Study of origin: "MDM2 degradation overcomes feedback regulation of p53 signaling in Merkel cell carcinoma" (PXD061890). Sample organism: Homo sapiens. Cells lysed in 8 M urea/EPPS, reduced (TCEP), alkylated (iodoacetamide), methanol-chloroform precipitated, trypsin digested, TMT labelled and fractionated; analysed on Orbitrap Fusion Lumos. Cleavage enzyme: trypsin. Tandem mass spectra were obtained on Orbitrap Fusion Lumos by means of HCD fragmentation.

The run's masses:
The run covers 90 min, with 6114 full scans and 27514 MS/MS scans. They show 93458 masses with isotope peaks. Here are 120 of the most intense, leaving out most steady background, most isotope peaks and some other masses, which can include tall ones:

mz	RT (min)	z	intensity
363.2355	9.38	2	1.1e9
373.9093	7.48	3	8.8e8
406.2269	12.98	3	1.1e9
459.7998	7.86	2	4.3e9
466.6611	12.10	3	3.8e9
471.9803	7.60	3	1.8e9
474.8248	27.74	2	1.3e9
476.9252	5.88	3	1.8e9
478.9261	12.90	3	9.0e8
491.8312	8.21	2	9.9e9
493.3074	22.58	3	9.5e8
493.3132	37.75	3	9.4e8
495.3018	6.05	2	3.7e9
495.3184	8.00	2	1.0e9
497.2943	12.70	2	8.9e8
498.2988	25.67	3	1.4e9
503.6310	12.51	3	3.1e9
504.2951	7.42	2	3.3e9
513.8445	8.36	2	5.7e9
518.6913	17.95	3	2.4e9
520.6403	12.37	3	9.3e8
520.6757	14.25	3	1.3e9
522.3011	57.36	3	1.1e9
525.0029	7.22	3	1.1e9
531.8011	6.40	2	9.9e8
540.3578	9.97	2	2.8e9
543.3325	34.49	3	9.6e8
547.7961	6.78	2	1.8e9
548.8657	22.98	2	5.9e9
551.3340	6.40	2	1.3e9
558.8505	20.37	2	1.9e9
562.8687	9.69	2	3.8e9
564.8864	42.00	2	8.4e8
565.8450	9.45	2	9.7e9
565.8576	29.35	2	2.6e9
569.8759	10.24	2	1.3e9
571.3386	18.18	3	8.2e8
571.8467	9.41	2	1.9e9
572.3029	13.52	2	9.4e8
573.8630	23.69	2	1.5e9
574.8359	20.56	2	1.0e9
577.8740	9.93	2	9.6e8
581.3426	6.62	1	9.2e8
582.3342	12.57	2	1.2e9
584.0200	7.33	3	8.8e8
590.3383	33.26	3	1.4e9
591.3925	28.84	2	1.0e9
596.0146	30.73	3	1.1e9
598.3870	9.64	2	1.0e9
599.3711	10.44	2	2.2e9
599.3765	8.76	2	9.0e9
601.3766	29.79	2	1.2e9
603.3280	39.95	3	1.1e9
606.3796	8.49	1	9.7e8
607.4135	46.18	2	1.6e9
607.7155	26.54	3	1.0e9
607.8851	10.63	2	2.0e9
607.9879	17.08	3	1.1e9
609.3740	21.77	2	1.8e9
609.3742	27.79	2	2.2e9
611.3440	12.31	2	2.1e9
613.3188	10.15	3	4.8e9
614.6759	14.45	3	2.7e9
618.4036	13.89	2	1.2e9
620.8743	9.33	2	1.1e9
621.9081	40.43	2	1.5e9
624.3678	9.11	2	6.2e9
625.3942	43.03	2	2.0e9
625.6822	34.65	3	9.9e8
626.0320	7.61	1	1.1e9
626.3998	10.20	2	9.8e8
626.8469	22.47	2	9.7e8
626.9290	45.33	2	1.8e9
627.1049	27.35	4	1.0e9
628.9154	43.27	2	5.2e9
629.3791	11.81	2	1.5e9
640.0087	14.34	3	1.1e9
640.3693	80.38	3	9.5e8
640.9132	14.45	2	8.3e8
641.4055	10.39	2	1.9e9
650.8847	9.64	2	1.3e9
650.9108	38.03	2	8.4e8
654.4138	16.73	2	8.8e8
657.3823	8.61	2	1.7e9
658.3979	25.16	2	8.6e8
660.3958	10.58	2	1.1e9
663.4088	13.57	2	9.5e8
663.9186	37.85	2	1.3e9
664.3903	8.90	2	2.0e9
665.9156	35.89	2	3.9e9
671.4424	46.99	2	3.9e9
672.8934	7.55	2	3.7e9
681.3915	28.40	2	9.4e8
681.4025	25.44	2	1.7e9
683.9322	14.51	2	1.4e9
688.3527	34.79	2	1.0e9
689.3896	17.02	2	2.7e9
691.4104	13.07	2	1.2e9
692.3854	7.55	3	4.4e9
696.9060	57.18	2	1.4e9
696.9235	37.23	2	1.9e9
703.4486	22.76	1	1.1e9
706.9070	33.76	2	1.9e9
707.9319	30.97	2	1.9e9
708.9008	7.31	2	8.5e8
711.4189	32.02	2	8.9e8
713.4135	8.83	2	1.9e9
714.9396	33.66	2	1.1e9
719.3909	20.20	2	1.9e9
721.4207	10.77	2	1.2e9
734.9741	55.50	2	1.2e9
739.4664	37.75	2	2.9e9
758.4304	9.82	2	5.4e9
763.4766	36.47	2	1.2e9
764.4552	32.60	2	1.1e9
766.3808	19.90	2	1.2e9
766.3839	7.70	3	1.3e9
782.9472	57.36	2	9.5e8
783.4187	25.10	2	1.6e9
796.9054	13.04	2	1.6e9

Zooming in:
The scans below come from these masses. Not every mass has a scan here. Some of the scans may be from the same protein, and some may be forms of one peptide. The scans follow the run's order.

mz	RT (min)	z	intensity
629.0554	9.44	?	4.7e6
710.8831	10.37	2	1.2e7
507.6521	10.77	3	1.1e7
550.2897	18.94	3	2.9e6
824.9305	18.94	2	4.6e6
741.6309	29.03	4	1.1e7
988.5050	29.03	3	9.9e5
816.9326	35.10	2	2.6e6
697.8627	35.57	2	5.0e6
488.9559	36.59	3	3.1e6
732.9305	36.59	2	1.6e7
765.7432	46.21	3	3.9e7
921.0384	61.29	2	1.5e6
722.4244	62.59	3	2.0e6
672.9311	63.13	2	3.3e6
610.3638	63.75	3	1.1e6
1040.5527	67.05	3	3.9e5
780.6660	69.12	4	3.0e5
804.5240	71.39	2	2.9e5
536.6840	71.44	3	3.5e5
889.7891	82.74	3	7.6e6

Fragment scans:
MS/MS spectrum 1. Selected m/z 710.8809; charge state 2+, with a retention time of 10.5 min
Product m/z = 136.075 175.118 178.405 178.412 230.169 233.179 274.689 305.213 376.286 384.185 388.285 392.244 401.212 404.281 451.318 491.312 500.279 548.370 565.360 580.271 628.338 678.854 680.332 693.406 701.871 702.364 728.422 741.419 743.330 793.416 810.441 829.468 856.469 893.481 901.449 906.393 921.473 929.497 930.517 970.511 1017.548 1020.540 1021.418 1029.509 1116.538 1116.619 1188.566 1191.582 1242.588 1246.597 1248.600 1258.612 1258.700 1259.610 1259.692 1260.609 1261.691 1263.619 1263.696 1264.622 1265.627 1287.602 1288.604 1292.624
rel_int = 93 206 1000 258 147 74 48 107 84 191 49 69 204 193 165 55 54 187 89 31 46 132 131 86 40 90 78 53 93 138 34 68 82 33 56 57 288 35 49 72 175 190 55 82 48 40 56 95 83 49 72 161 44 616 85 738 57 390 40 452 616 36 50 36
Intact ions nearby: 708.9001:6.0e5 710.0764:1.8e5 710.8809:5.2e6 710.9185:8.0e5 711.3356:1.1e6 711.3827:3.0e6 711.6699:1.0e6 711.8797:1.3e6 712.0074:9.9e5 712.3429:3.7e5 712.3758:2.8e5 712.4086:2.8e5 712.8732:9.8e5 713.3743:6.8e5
Top hit: [+304.2071]-SQC[+57.0215]LQVPER, 0.99
Peak labels:
- 175.12: y1
- 401.21: y3
- 500.28: y4
- 628.34: y5
- 741.42: y6
- 901.45: y7
- 1029.51: y8
- 392.24: b1
- 680.33: b3
- 793.42: b4
- 921.47: b5
- 1020.54: b6
- 384.19: y3-NH3
- 893.48: a5
- 701.87: precursor-H2O++
- 702.36: precursor-NH3++
- 305.21: whole tag

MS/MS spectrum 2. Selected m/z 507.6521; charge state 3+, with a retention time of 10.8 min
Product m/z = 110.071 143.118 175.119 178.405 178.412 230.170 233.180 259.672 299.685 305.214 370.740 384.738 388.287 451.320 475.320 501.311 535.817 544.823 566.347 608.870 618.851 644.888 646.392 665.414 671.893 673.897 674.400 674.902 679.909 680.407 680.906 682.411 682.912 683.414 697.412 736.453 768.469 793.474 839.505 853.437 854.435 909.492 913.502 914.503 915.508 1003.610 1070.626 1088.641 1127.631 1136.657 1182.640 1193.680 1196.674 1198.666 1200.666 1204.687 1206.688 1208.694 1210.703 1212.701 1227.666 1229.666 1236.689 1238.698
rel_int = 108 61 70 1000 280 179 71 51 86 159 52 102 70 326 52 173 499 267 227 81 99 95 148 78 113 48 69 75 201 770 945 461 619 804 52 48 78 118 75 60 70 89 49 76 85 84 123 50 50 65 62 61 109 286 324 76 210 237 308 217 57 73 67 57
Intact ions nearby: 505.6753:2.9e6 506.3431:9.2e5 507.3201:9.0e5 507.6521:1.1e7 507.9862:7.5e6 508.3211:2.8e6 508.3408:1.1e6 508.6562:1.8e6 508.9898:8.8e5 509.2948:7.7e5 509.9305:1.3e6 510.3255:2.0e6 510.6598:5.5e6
Top hit: [+304.2071]-GRPLGAVDK[+304.2071], 0.99
Peak labels:
- 451.32: y1
- 566.35: y2
- 665.41: y3
- 736.45: y4
- 793.47: y5
- 1003.61: y7
- 259.67: b2++
- 1070.63: b8
- 535.82: b8++
- 501.31: b2-NH3
- 299.69: b3-NH3++
- 768.47: b5-NH3
- 384.74: b5-NH3++
- 839.51: b6-NH3
- 305.21: whole tag

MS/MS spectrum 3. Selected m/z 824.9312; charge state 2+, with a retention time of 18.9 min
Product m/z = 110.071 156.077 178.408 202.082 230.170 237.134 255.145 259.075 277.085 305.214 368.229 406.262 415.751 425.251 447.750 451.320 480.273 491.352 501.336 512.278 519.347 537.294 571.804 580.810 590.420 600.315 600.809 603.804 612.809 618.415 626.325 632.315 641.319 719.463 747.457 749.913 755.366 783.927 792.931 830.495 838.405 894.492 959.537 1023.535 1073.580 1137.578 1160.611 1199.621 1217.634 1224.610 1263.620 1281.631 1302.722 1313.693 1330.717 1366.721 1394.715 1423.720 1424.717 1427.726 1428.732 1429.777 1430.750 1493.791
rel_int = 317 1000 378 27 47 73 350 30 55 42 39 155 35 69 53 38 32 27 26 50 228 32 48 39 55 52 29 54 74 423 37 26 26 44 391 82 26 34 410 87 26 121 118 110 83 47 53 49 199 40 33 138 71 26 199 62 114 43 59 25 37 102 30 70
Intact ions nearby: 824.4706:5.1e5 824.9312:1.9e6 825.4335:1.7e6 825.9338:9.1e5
Top hit: [+304.2071]-TIVEM[+15.9949]ENSGLVH, 0.99
Peak labels:
- 156.08: y1
- 255.15: y2
- 368.23: y3
- 425.25: y4
- 512.28: y5
- 626.33: y6
- 755.37: y7
- 406.26: b1
- 519.35: b2
- 618.42: b3
- 747.46: b4
- 894.49: b5
- 1023.54: b6
- 1137.58: b7
- 1224.61: b8
- 1281.63: b9
- 1394.72: b10
- 1493.79: b11
- 237.13: y2-H2O
- 838.41: y8-CH4SO
- 501.34: b2-H2O
- 830.50: b5-CH4SO
- 959.54: b6-CH4SO
- 1073.58: b7-CH4SO
- 1160.61: b8-CH4SO
- 1217.63: b9-CH4SO
- 1263.62: b9-H2O
- 1330.72: b10-CH4SO
- 1429.78: b11-CH4SO
- 491.35: a2
- 590.42: a3
- 719.46: a4
- 1366.72: a10
- 792.93: precursor-CH4SO++
- 202.08: int. NS
- 259.08: int. EM[+15.9949]-H2O
- 277.09: int. EM[+15.9949]
- 110.07: immonium H
- 305.21: whole tag

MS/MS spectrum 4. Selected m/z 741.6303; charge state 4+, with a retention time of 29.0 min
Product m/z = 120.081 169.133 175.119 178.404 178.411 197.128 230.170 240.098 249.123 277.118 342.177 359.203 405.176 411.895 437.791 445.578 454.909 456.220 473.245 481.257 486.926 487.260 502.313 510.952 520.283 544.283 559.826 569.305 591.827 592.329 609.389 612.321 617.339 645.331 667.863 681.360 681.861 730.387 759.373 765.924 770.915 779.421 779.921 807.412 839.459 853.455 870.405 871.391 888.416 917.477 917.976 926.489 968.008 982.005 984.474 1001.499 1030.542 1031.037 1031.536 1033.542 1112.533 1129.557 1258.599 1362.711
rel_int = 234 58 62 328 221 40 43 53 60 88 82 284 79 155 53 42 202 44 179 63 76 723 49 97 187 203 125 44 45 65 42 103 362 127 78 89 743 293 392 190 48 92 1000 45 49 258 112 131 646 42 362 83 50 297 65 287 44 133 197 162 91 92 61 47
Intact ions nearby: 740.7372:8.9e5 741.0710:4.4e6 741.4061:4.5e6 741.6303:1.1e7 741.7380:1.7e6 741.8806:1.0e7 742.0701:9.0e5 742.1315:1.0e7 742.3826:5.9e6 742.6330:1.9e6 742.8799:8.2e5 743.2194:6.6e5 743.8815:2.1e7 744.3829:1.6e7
Top hit: [+304.2071]-K[+304.2071]HEDDEPVFEQIENTANPSR, 0.99
Peak labels:
- 175.12: y1
- 359.20: y3
- 473.25: y4
- 544.28: y5
- 645.33: y6
- 759.37: y7
- 888.42: y8
- 1001.50: y9
- 1129.56: y10
- 1258.60: y11
- 437.79: b2++
- 502.31: b3++
- 559.83: b4++
- 617.34: b5++
- 411.90: b5+++
- 1362.71: b6
- 681.86: b6++
- 454.91: b6+++
- 730.39: b7++
- 487.26: b7+++
- 779.92: b8++
- 520.28: b8+++
- 853.46: b9++
- 569.31: b9+++
- 917.98: b10++
- 612.32: b10+++
- 982.01: b11++
- 807.41: b15+++
- 342.18: y3-NH3
- 456.22: y4-NH3
- 870.41: y8-H2O
- 871.39: y8-NH3
- 984.47: y9-NH3
- 1112.53: y10-NH3
- 770.92: b8-H2O++
- 169.13: int. PV-CO
- 197.13: int. PV
- 249.12: int. FE-CO
- 277.12: int. FE
- 405.18: int. FEQ
- 120.08: immonium F

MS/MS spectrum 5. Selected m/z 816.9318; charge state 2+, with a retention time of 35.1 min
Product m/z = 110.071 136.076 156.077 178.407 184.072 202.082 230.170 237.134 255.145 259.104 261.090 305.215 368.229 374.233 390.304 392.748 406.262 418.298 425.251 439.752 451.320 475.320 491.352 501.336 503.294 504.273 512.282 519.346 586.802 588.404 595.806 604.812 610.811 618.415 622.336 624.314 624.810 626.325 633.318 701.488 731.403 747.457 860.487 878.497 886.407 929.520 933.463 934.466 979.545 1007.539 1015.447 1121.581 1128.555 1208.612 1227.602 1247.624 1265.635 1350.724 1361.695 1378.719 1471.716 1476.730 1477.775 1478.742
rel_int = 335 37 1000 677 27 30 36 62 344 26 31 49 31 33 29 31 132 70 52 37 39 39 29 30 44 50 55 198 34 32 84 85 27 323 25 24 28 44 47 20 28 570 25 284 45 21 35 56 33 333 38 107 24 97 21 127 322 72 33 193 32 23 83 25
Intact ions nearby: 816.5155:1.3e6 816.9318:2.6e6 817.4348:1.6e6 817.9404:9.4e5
Against scan 3, the neutral mass is about 16.00 Da lighter. Recurring here: that scan's b3, b4, y1, y2, y3, y4, y5 and y6. Moved by the same mass: that scan's b5 to 878.50, b6 to 1007.54, b7 to 1121.58, b8 to 1208.61, b9 to 1265.64.
Top hit: [+304.2071]-TIVEMENSGLVH, 0.99
Peak labels:
- 156.08: y1
- 255.15: y2
- 368.23: y3
- 425.25: y4
- 512.28: y5
- 626.33: y6
- 886.41: y8
- 1015.45: y9
- 1227.60: y11
- 406.26: b1
- 519.35: b2
- 618.42: b3
- 747.46: b4
- 878.50: b5
- 1007.54: b6
- 1121.58: b7
- 1208.61: b8
- 1265.64: b9
- 1378.72: b10
- 1477.78: b11
- 237.13: y2-H2O
- 501.34: b2-H2O
- 860.49: b5-H2O
- 1247.62: b9-H2O
- 1361.70: b10-NH3
- 491.35: a2
- 979.55: a6
- 1350.72: a10
- 184.07: int. NS-H2O
- 202.08: int. NS
- 259.10: int. NSG
- 261.09: int. EM
- 110.07: immonium H
- 305.22: whole tag

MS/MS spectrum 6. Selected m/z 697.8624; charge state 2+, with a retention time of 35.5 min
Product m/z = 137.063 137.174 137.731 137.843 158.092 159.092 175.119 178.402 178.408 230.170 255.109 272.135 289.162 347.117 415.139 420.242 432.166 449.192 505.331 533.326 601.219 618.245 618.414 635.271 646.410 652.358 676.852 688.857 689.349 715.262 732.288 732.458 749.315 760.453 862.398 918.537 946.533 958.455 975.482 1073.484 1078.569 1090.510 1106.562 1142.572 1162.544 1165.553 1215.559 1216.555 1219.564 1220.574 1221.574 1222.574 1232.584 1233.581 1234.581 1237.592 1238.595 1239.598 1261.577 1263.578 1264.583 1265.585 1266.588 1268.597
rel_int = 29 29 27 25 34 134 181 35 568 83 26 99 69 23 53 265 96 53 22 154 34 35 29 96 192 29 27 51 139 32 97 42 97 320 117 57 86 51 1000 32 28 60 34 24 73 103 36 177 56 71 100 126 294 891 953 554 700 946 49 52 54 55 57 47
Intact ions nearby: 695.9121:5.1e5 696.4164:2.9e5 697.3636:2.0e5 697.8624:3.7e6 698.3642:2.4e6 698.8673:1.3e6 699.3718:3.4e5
Top hit: [+304.2071]-DLLNWC[+57.0215]NR, 0.99
Peak labels:
- 175.12: y1
- 289.16: y2
- 449.19: y3
- 635.27: y4
- 749.32: y5
- 862.40: y6
- 975.48: y7
- 420.24: b1
- 533.33: b2
- 646.41: b3
- 760.45: b4
- 946.53: b5
- 1106.56: b6
- 158.09: y1-NH3
- 272.14: y2-NH3
- 432.17: y3-NH3
- 618.25: y4-NH3
- 732.29: y5-NH3
- 958.46: y7-NH3
- 505.33: a2
- 618.41: a3
- 732.46: a4
- 918.54: a5
- 1078.57: a6
- 688.86: precursor-H2O++
- 689.35: precursor-NH3++
- 159.09: immonium W

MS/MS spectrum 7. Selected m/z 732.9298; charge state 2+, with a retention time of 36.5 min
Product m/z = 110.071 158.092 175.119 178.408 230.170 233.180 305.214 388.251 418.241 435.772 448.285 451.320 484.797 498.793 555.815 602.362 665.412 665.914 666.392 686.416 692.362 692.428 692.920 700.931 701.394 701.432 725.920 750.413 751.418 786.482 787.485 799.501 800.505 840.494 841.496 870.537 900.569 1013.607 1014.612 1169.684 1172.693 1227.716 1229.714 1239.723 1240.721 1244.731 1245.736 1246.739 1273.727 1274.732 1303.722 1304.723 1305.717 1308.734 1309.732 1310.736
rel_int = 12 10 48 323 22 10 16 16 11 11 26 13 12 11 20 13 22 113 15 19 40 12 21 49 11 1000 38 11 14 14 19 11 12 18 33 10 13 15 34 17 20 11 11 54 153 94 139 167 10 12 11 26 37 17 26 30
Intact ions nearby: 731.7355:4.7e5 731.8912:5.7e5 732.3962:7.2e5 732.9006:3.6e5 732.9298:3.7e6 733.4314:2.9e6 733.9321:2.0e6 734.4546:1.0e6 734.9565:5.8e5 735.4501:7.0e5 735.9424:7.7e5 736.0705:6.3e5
Top hit: [+304.2071]-M[+15.9949]NLAIALTAAR, 0.90
Peak labels:
- 175.12: y1
- 418.24: y4
- 602.36: y6
- 786.48: y8
- 1013.61: y10
- 750.41: b4
- 158.09: y1-NH3
- 498.79: y10-NH3++
- 686.42: b4-CH4SO
- 799.50: b5-CH4SO
- 870.54: b6-CH4SO
- 700.93: precursor-CH4SO++
- 305.21: whole tag

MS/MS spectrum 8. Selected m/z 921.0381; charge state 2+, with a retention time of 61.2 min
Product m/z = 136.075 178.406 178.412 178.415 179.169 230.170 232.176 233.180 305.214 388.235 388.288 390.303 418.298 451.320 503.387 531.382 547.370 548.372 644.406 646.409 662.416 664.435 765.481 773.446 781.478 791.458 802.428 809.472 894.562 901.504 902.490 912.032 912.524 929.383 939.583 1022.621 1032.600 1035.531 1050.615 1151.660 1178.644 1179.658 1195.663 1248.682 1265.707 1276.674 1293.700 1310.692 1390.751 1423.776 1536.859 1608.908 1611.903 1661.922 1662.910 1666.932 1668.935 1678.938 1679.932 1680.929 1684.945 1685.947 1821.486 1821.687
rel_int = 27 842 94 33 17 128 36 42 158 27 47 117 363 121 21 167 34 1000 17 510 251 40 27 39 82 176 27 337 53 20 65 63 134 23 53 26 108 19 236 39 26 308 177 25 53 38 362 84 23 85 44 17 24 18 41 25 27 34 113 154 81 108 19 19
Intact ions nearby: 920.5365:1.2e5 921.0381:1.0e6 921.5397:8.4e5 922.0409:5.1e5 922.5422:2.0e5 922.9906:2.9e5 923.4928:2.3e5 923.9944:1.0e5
Top hit: [+304.2071]-LLDYLQENPK[+304.2071], 0.99
Peak labels:
- 451.32: y1
- 548.37: y2
- 662.42: y3
- 791.46: y4
- 1032.60: y6
- 1195.66: y7
- 1310.69: y8
- 1423.78: y9
- 418.30: b1
- 531.38: b2
- 646.41: b3
- 809.47: b4
- 1050.62: b6
- 1179.66: b7
- 1293.70: b8
- 1390.75: b9
- 644.41: y3-H2O
- 773.45: y4-H2O
- 901.50: y5-H2O
- 902.49: y5-NH3
- 1178.64: y7-NH3
- 1276.67: b8-NH3
- 390.30: a1
- 503.39: a2
- 781.48: a4
- 1022.62: a6
- 1151.66: a7
- 1265.71: a8
- 912.03: precursor-H2O++
- 912.52: precursor-NH3++
- 136.08: immonium Y
- 305.21: whole tag

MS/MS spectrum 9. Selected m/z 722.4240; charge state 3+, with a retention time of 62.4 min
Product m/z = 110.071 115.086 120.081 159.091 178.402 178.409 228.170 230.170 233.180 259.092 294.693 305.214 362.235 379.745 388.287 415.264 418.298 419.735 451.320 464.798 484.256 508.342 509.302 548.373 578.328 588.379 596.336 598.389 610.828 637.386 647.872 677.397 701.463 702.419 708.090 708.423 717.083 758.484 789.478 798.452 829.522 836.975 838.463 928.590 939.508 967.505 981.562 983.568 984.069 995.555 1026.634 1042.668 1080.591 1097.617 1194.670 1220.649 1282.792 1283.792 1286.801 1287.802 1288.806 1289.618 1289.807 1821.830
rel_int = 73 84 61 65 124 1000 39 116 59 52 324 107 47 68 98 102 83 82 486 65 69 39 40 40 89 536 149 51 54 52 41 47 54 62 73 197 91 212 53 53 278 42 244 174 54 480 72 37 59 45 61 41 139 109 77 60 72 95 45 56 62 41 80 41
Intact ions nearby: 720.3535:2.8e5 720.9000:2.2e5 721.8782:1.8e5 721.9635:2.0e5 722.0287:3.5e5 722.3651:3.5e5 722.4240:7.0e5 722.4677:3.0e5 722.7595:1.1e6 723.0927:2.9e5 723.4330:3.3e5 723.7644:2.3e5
Top hit: not identified

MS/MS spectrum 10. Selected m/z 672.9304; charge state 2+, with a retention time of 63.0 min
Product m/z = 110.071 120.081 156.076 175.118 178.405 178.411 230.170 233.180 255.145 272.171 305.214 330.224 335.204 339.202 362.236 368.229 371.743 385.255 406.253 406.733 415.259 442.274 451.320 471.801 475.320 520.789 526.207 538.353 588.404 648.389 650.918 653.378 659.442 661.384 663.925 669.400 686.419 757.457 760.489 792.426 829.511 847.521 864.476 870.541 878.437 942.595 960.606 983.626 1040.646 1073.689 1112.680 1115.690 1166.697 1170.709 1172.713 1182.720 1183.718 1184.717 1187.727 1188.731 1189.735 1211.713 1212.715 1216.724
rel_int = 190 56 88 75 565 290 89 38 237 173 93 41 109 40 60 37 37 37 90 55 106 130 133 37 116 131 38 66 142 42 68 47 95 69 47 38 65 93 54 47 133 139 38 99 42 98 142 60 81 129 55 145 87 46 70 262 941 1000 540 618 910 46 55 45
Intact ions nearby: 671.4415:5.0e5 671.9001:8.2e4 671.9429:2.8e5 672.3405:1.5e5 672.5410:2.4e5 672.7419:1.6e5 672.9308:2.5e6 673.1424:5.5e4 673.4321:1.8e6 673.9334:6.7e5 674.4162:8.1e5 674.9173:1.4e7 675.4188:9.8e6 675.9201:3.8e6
Top hit: [+304.2071]-GLLATSLLPR, 0.99
Peak labels:
- 175.12: y1
- 272.17: y2
- 385.26: y3
- 686.42: y6
- 757.46: y7
- 870.54: y8
- 983.63: y9
- 362.24: b1
- 475.32: b2
- 588.40: b3
- 659.44: b4
- 760.49: b5
- 847.52: b6
- 960.61: b7
- 1073.69: b8
- 255.15: y2-NH3
- 368.23: y3-NH3
- 335.20: y6-NH3++
- 829.51: b6-H2O
- 942.60: b7-H2O
- 663.93: precursor-H2O++
- 415.26: int. TSLL
- 305.21: whole tag

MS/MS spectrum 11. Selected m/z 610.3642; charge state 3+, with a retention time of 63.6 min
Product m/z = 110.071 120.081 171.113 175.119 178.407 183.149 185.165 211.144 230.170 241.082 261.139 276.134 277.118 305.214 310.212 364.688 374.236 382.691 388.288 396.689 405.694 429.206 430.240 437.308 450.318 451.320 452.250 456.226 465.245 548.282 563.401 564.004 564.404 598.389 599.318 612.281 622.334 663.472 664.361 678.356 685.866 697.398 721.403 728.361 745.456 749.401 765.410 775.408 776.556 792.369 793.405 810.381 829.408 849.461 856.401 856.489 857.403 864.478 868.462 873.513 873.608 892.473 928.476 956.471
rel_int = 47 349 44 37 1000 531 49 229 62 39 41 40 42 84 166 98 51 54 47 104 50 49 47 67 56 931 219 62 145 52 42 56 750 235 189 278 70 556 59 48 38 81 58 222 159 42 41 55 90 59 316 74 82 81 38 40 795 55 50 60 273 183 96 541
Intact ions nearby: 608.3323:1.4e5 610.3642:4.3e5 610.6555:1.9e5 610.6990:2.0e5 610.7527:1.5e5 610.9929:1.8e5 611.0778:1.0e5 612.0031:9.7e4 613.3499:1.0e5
Top hit: [+304.2071]-M[+15.9949]FEEVPIVIK[+304.2071], 0.99
Peak labels:
- 451.32: y1
- 564.40: y2
- 663.47: y3
- 776.56: y4
- 873.61: y5
- 437.31: y5++
- 452.25: b1
- 599.32: b2
- 728.36: b3
- 857.40: b4
- 956.47: b5
- 664.36: b3-CH4SO
- 793.41: b4-CH4SO
- 892.47: b5-CH4SO
- 829.41: a4
- 928.48: a5
- 183.15: int. PI-CO
- 211.14: int. PI
- 277.12: int. FE
- 310.21: int. VPI
- 120.08: immonium F
- 305.21: whole tag

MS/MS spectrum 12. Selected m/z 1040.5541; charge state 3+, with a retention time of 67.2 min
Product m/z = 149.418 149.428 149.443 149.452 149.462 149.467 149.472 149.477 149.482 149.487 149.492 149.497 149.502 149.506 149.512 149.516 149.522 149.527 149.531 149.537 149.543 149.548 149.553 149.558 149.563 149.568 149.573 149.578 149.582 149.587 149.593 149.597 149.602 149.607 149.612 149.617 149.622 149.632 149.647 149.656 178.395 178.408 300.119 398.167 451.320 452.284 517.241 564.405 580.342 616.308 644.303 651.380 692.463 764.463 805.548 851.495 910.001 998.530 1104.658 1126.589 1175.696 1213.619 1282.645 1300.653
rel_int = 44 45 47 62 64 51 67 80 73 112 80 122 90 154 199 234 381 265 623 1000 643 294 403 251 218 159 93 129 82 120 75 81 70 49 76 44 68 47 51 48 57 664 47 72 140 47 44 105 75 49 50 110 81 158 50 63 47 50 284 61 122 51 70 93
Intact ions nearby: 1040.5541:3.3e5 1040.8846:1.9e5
Top hit: [+304.2071]-FQALSM[+15.9949]QSSPN[+0.9840]GQFVAPSDIQLK[+304.2071] with an M+1 precursor, 0.85 or [+304.2071]-FQALSM[+15.9949]QSSPNGQ[+0.9840]FVAPSDIQLK[+304.2071] with an M+1 precursor, 0.05
Peak labels (best match):
- 451.32: y1
- 564.41: y2
- 692.46: y3
- 805.55: y4
- 1104.66: y7
- 1175.70: y8
- 910.00: y14++
- 452.28: b1
- 580.34: b2
- 651.38: b3
- 764.46: b4
- 851.50: b5
- 998.53: b6
- 1126.59: b7
- 1213.62: b8
- 1300.65: b9
- 1282.65: b9-H2O

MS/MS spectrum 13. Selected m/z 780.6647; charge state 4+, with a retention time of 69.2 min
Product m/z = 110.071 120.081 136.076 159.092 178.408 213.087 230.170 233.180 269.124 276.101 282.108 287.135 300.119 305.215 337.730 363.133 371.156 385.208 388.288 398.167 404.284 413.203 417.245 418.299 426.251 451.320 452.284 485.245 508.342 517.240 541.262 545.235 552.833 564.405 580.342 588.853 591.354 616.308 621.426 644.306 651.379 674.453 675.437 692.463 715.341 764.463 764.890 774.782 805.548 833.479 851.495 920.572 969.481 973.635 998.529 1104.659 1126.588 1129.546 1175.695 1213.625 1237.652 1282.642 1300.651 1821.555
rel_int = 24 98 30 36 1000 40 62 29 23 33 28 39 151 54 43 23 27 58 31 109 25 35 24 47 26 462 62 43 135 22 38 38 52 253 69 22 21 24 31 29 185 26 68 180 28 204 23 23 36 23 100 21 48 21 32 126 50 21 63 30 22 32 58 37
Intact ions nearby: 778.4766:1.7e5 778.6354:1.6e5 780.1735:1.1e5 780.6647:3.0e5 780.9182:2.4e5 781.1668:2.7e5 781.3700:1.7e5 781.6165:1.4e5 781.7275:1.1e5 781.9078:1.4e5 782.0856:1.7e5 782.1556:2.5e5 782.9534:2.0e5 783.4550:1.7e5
Top hit: [+304.2071]-FQALSM[+15.9949]QSSPN[+0.9840]GQFVAPSDIQLK[+304.2071] with an M+1 precursor, 0.85 or [+304.2071]-FQALSM[+15.9949]QSSPNGQ[+0.9840]FVAPSDIQLK[+304.2071] with an M+1 precursor, 0.05
Peak labels (best match):
- 451.32: y1
- 564.41: y2
- 692.46: y3
- 805.55: y4
- 920.57: y5
- 1104.66: y7
- 552.83: y7++
- 1175.70: y8
- 452.28: b1
- 580.34: b2
- 651.38: b3
- 764.46: b4
- 851.50: b5
- 998.53: b6
- 1126.59: b7
- 1213.63: b8
- 1300.65: b9
- 674.45: y3-H2O
- 675.44: y3-NH3
- 833.48: b5-H2O
- 1282.64: b9-H2O
- 213.09: int. PN[+0.9840]
- 276.10: int. M[+15.9949]Q
- 282.11: int. SPN[+0.9840]-H2O
- 300.12: int. SPN[+0.9840]
- 363.13: int. SM[+15.9949]Q
- 371.16: int. APSD
- 398.17: int. PN[+0.9840]GQ
- 413.20: int. PSDI
- 541.26: int. PSDIQ
- 545.24: int. PN[+0.9840]GQF
- 644.31: int. PN[+0.9840]GQFV
- 120.08: immonium F
- 305.22: whole tag

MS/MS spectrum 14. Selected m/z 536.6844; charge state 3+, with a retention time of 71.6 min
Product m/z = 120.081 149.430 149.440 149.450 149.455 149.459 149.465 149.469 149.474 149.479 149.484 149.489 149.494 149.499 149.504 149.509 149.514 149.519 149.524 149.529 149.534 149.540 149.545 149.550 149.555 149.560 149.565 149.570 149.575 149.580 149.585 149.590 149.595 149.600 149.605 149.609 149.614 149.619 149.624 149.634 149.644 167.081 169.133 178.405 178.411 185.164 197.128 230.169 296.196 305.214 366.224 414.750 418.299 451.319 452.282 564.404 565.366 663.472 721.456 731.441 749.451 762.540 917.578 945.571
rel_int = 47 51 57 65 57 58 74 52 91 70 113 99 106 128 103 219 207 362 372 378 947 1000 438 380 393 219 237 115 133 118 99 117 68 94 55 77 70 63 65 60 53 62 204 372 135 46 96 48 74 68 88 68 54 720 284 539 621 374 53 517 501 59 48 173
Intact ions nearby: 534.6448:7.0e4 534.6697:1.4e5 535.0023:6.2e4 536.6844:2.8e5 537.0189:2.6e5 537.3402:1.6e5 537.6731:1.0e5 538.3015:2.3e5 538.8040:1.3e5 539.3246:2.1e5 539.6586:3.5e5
Top hit: [+304.2071]-FLPSPVVIK[+304.2071], 0.99
Peak labels:
- 451.32: y1
- 564.40: y2
- 663.47: y3
- 762.54: y4
- 452.28: b1
- 565.37: b2
- 749.45: b4
- 945.57: b6
- 731.44: b4-H2O
- 721.46: a4
- 917.58: a6
- 296.20: int. PVV
- 120.08: immonium F
- 305.21: whole tag

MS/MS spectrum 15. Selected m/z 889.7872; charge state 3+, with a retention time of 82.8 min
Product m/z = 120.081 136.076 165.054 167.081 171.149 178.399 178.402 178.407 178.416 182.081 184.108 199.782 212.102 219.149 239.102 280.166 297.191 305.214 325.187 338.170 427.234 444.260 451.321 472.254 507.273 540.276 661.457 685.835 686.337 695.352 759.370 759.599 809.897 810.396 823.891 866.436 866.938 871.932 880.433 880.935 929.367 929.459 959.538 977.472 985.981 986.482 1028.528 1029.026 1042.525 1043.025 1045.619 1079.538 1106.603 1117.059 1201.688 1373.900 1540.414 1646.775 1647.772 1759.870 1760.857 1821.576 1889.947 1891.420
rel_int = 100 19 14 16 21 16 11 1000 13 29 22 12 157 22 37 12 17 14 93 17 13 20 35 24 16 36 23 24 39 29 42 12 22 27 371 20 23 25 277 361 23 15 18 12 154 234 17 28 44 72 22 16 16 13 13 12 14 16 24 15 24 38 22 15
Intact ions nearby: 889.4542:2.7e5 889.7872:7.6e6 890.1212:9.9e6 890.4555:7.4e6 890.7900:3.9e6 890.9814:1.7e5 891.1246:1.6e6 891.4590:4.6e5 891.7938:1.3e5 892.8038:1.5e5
Top hit: [+304.2071]-SDGFRPDYAGFEIPNLFVVGY, 0.99
Peak labels:
- 182.08: y1
- 239.10: y2
- 338.17: y3
- 507.27: b2
- 1079.54: b7
- 540.28: b7++
- 685.84: b10++
- 759.37: b11++
- 1646.78: b12
- 823.89: b12++
- 1759.87: b13
- 880.43: b13++
- 985.98: b15++
- 1042.53: b16++
- 977.47: b15-NH3++
- 325.19: int. IPN
- 472.25: int. PNLF
- 120.08: immonium F
- 136.08: immonium Y
- 305.21: whole tag
- 686.34: b10++ M+1
- 880.94: b13++ M+1
- 986.48: b15++ M+1
- 1043.03: b16++ M+1
- 1647.77: b12 M+1

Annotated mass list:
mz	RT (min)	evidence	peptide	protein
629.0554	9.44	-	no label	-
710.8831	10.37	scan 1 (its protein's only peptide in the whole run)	[+304.2071]-SQC[+57.0215]LQVPER	PDCD2L (rests on one peptide)
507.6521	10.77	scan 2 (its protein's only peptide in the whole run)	[+304.2071]-GRPLGAVDK[+304.2071]	SIX4 (rests on one peptide)
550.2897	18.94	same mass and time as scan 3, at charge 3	[+304.2071]-TIVEM[+15.9949]ENSGLVH	CUL3
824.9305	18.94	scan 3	[+304.2071]-TIVEM[+15.9949]ENSGLVH	CUL3
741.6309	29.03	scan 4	[+304.2071]-K[+304.2071]HEDDEPVFEQIENTANPSR	ZMYM2
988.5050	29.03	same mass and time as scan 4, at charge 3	[+304.2071]-K[+304.2071]HEDDEPVFEQIENTANPSR	ZMYM2
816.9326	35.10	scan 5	[+304.2071]-TIVEMENSGLVH	CUL3
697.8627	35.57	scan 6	[+304.2071]-DLLNWC[+57.0215]NR	MDN1
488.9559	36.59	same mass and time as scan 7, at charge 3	[+304.2071]-M[+15.9949]NLAIALTAAR	GPD2
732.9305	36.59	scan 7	[+304.2071]-M[+15.9949]NLAIALTAAR	GPD2
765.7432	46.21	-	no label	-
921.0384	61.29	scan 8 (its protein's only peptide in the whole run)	[+304.2071]-LLDYLQENPK[+304.2071]	BCL10 (rests on one peptide)
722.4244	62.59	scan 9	no label	-
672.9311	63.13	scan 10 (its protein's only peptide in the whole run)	[+304.2071]-GLLATSLLPR	RPAP1 (rests on one peptide)
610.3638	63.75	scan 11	[+304.2071]-M[+15.9949]FEEVPIVIK[+304.2071]	EIF3H
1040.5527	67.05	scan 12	[+304.2071]-FQALSM[+15.9949]QSSPN[+0.9840]GQFVAPSDIQLK[+304.2071] with an M+1 precursor	ZMYM2
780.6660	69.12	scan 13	[+304.2071]-FQALSM[+15.9949]QSSPN[+0.9840]GQFVAPSDIQLK[+304.2071] with an M+1 precursor	ZMYM2
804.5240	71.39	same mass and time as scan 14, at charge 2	[+304.2071]-FLPSPVVIK[+304.2071]	CUL3
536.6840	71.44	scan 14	[+304.2071]-FLPSPVVIK[+304.2071]	CUL3
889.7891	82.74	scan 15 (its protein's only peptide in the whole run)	[+304.2071]-SDGFRPDYAGFEIPNLFVVGY	PRTFDC1 (rests on one peptide)

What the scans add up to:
- Scans 3, 5 and 14: 2 peptides of Cullin-3 (CUL3, Q13618). These scans cover residues 275-286 and 734-742 of its 768 residues.
- Scans 4, 12 and 13: 2 peptides of Zinc finger MYM-type protein 2 (ZMYM2, Q9UBW7). These scans cover residues 616-638 and 1282-1301 of its 1377 residues.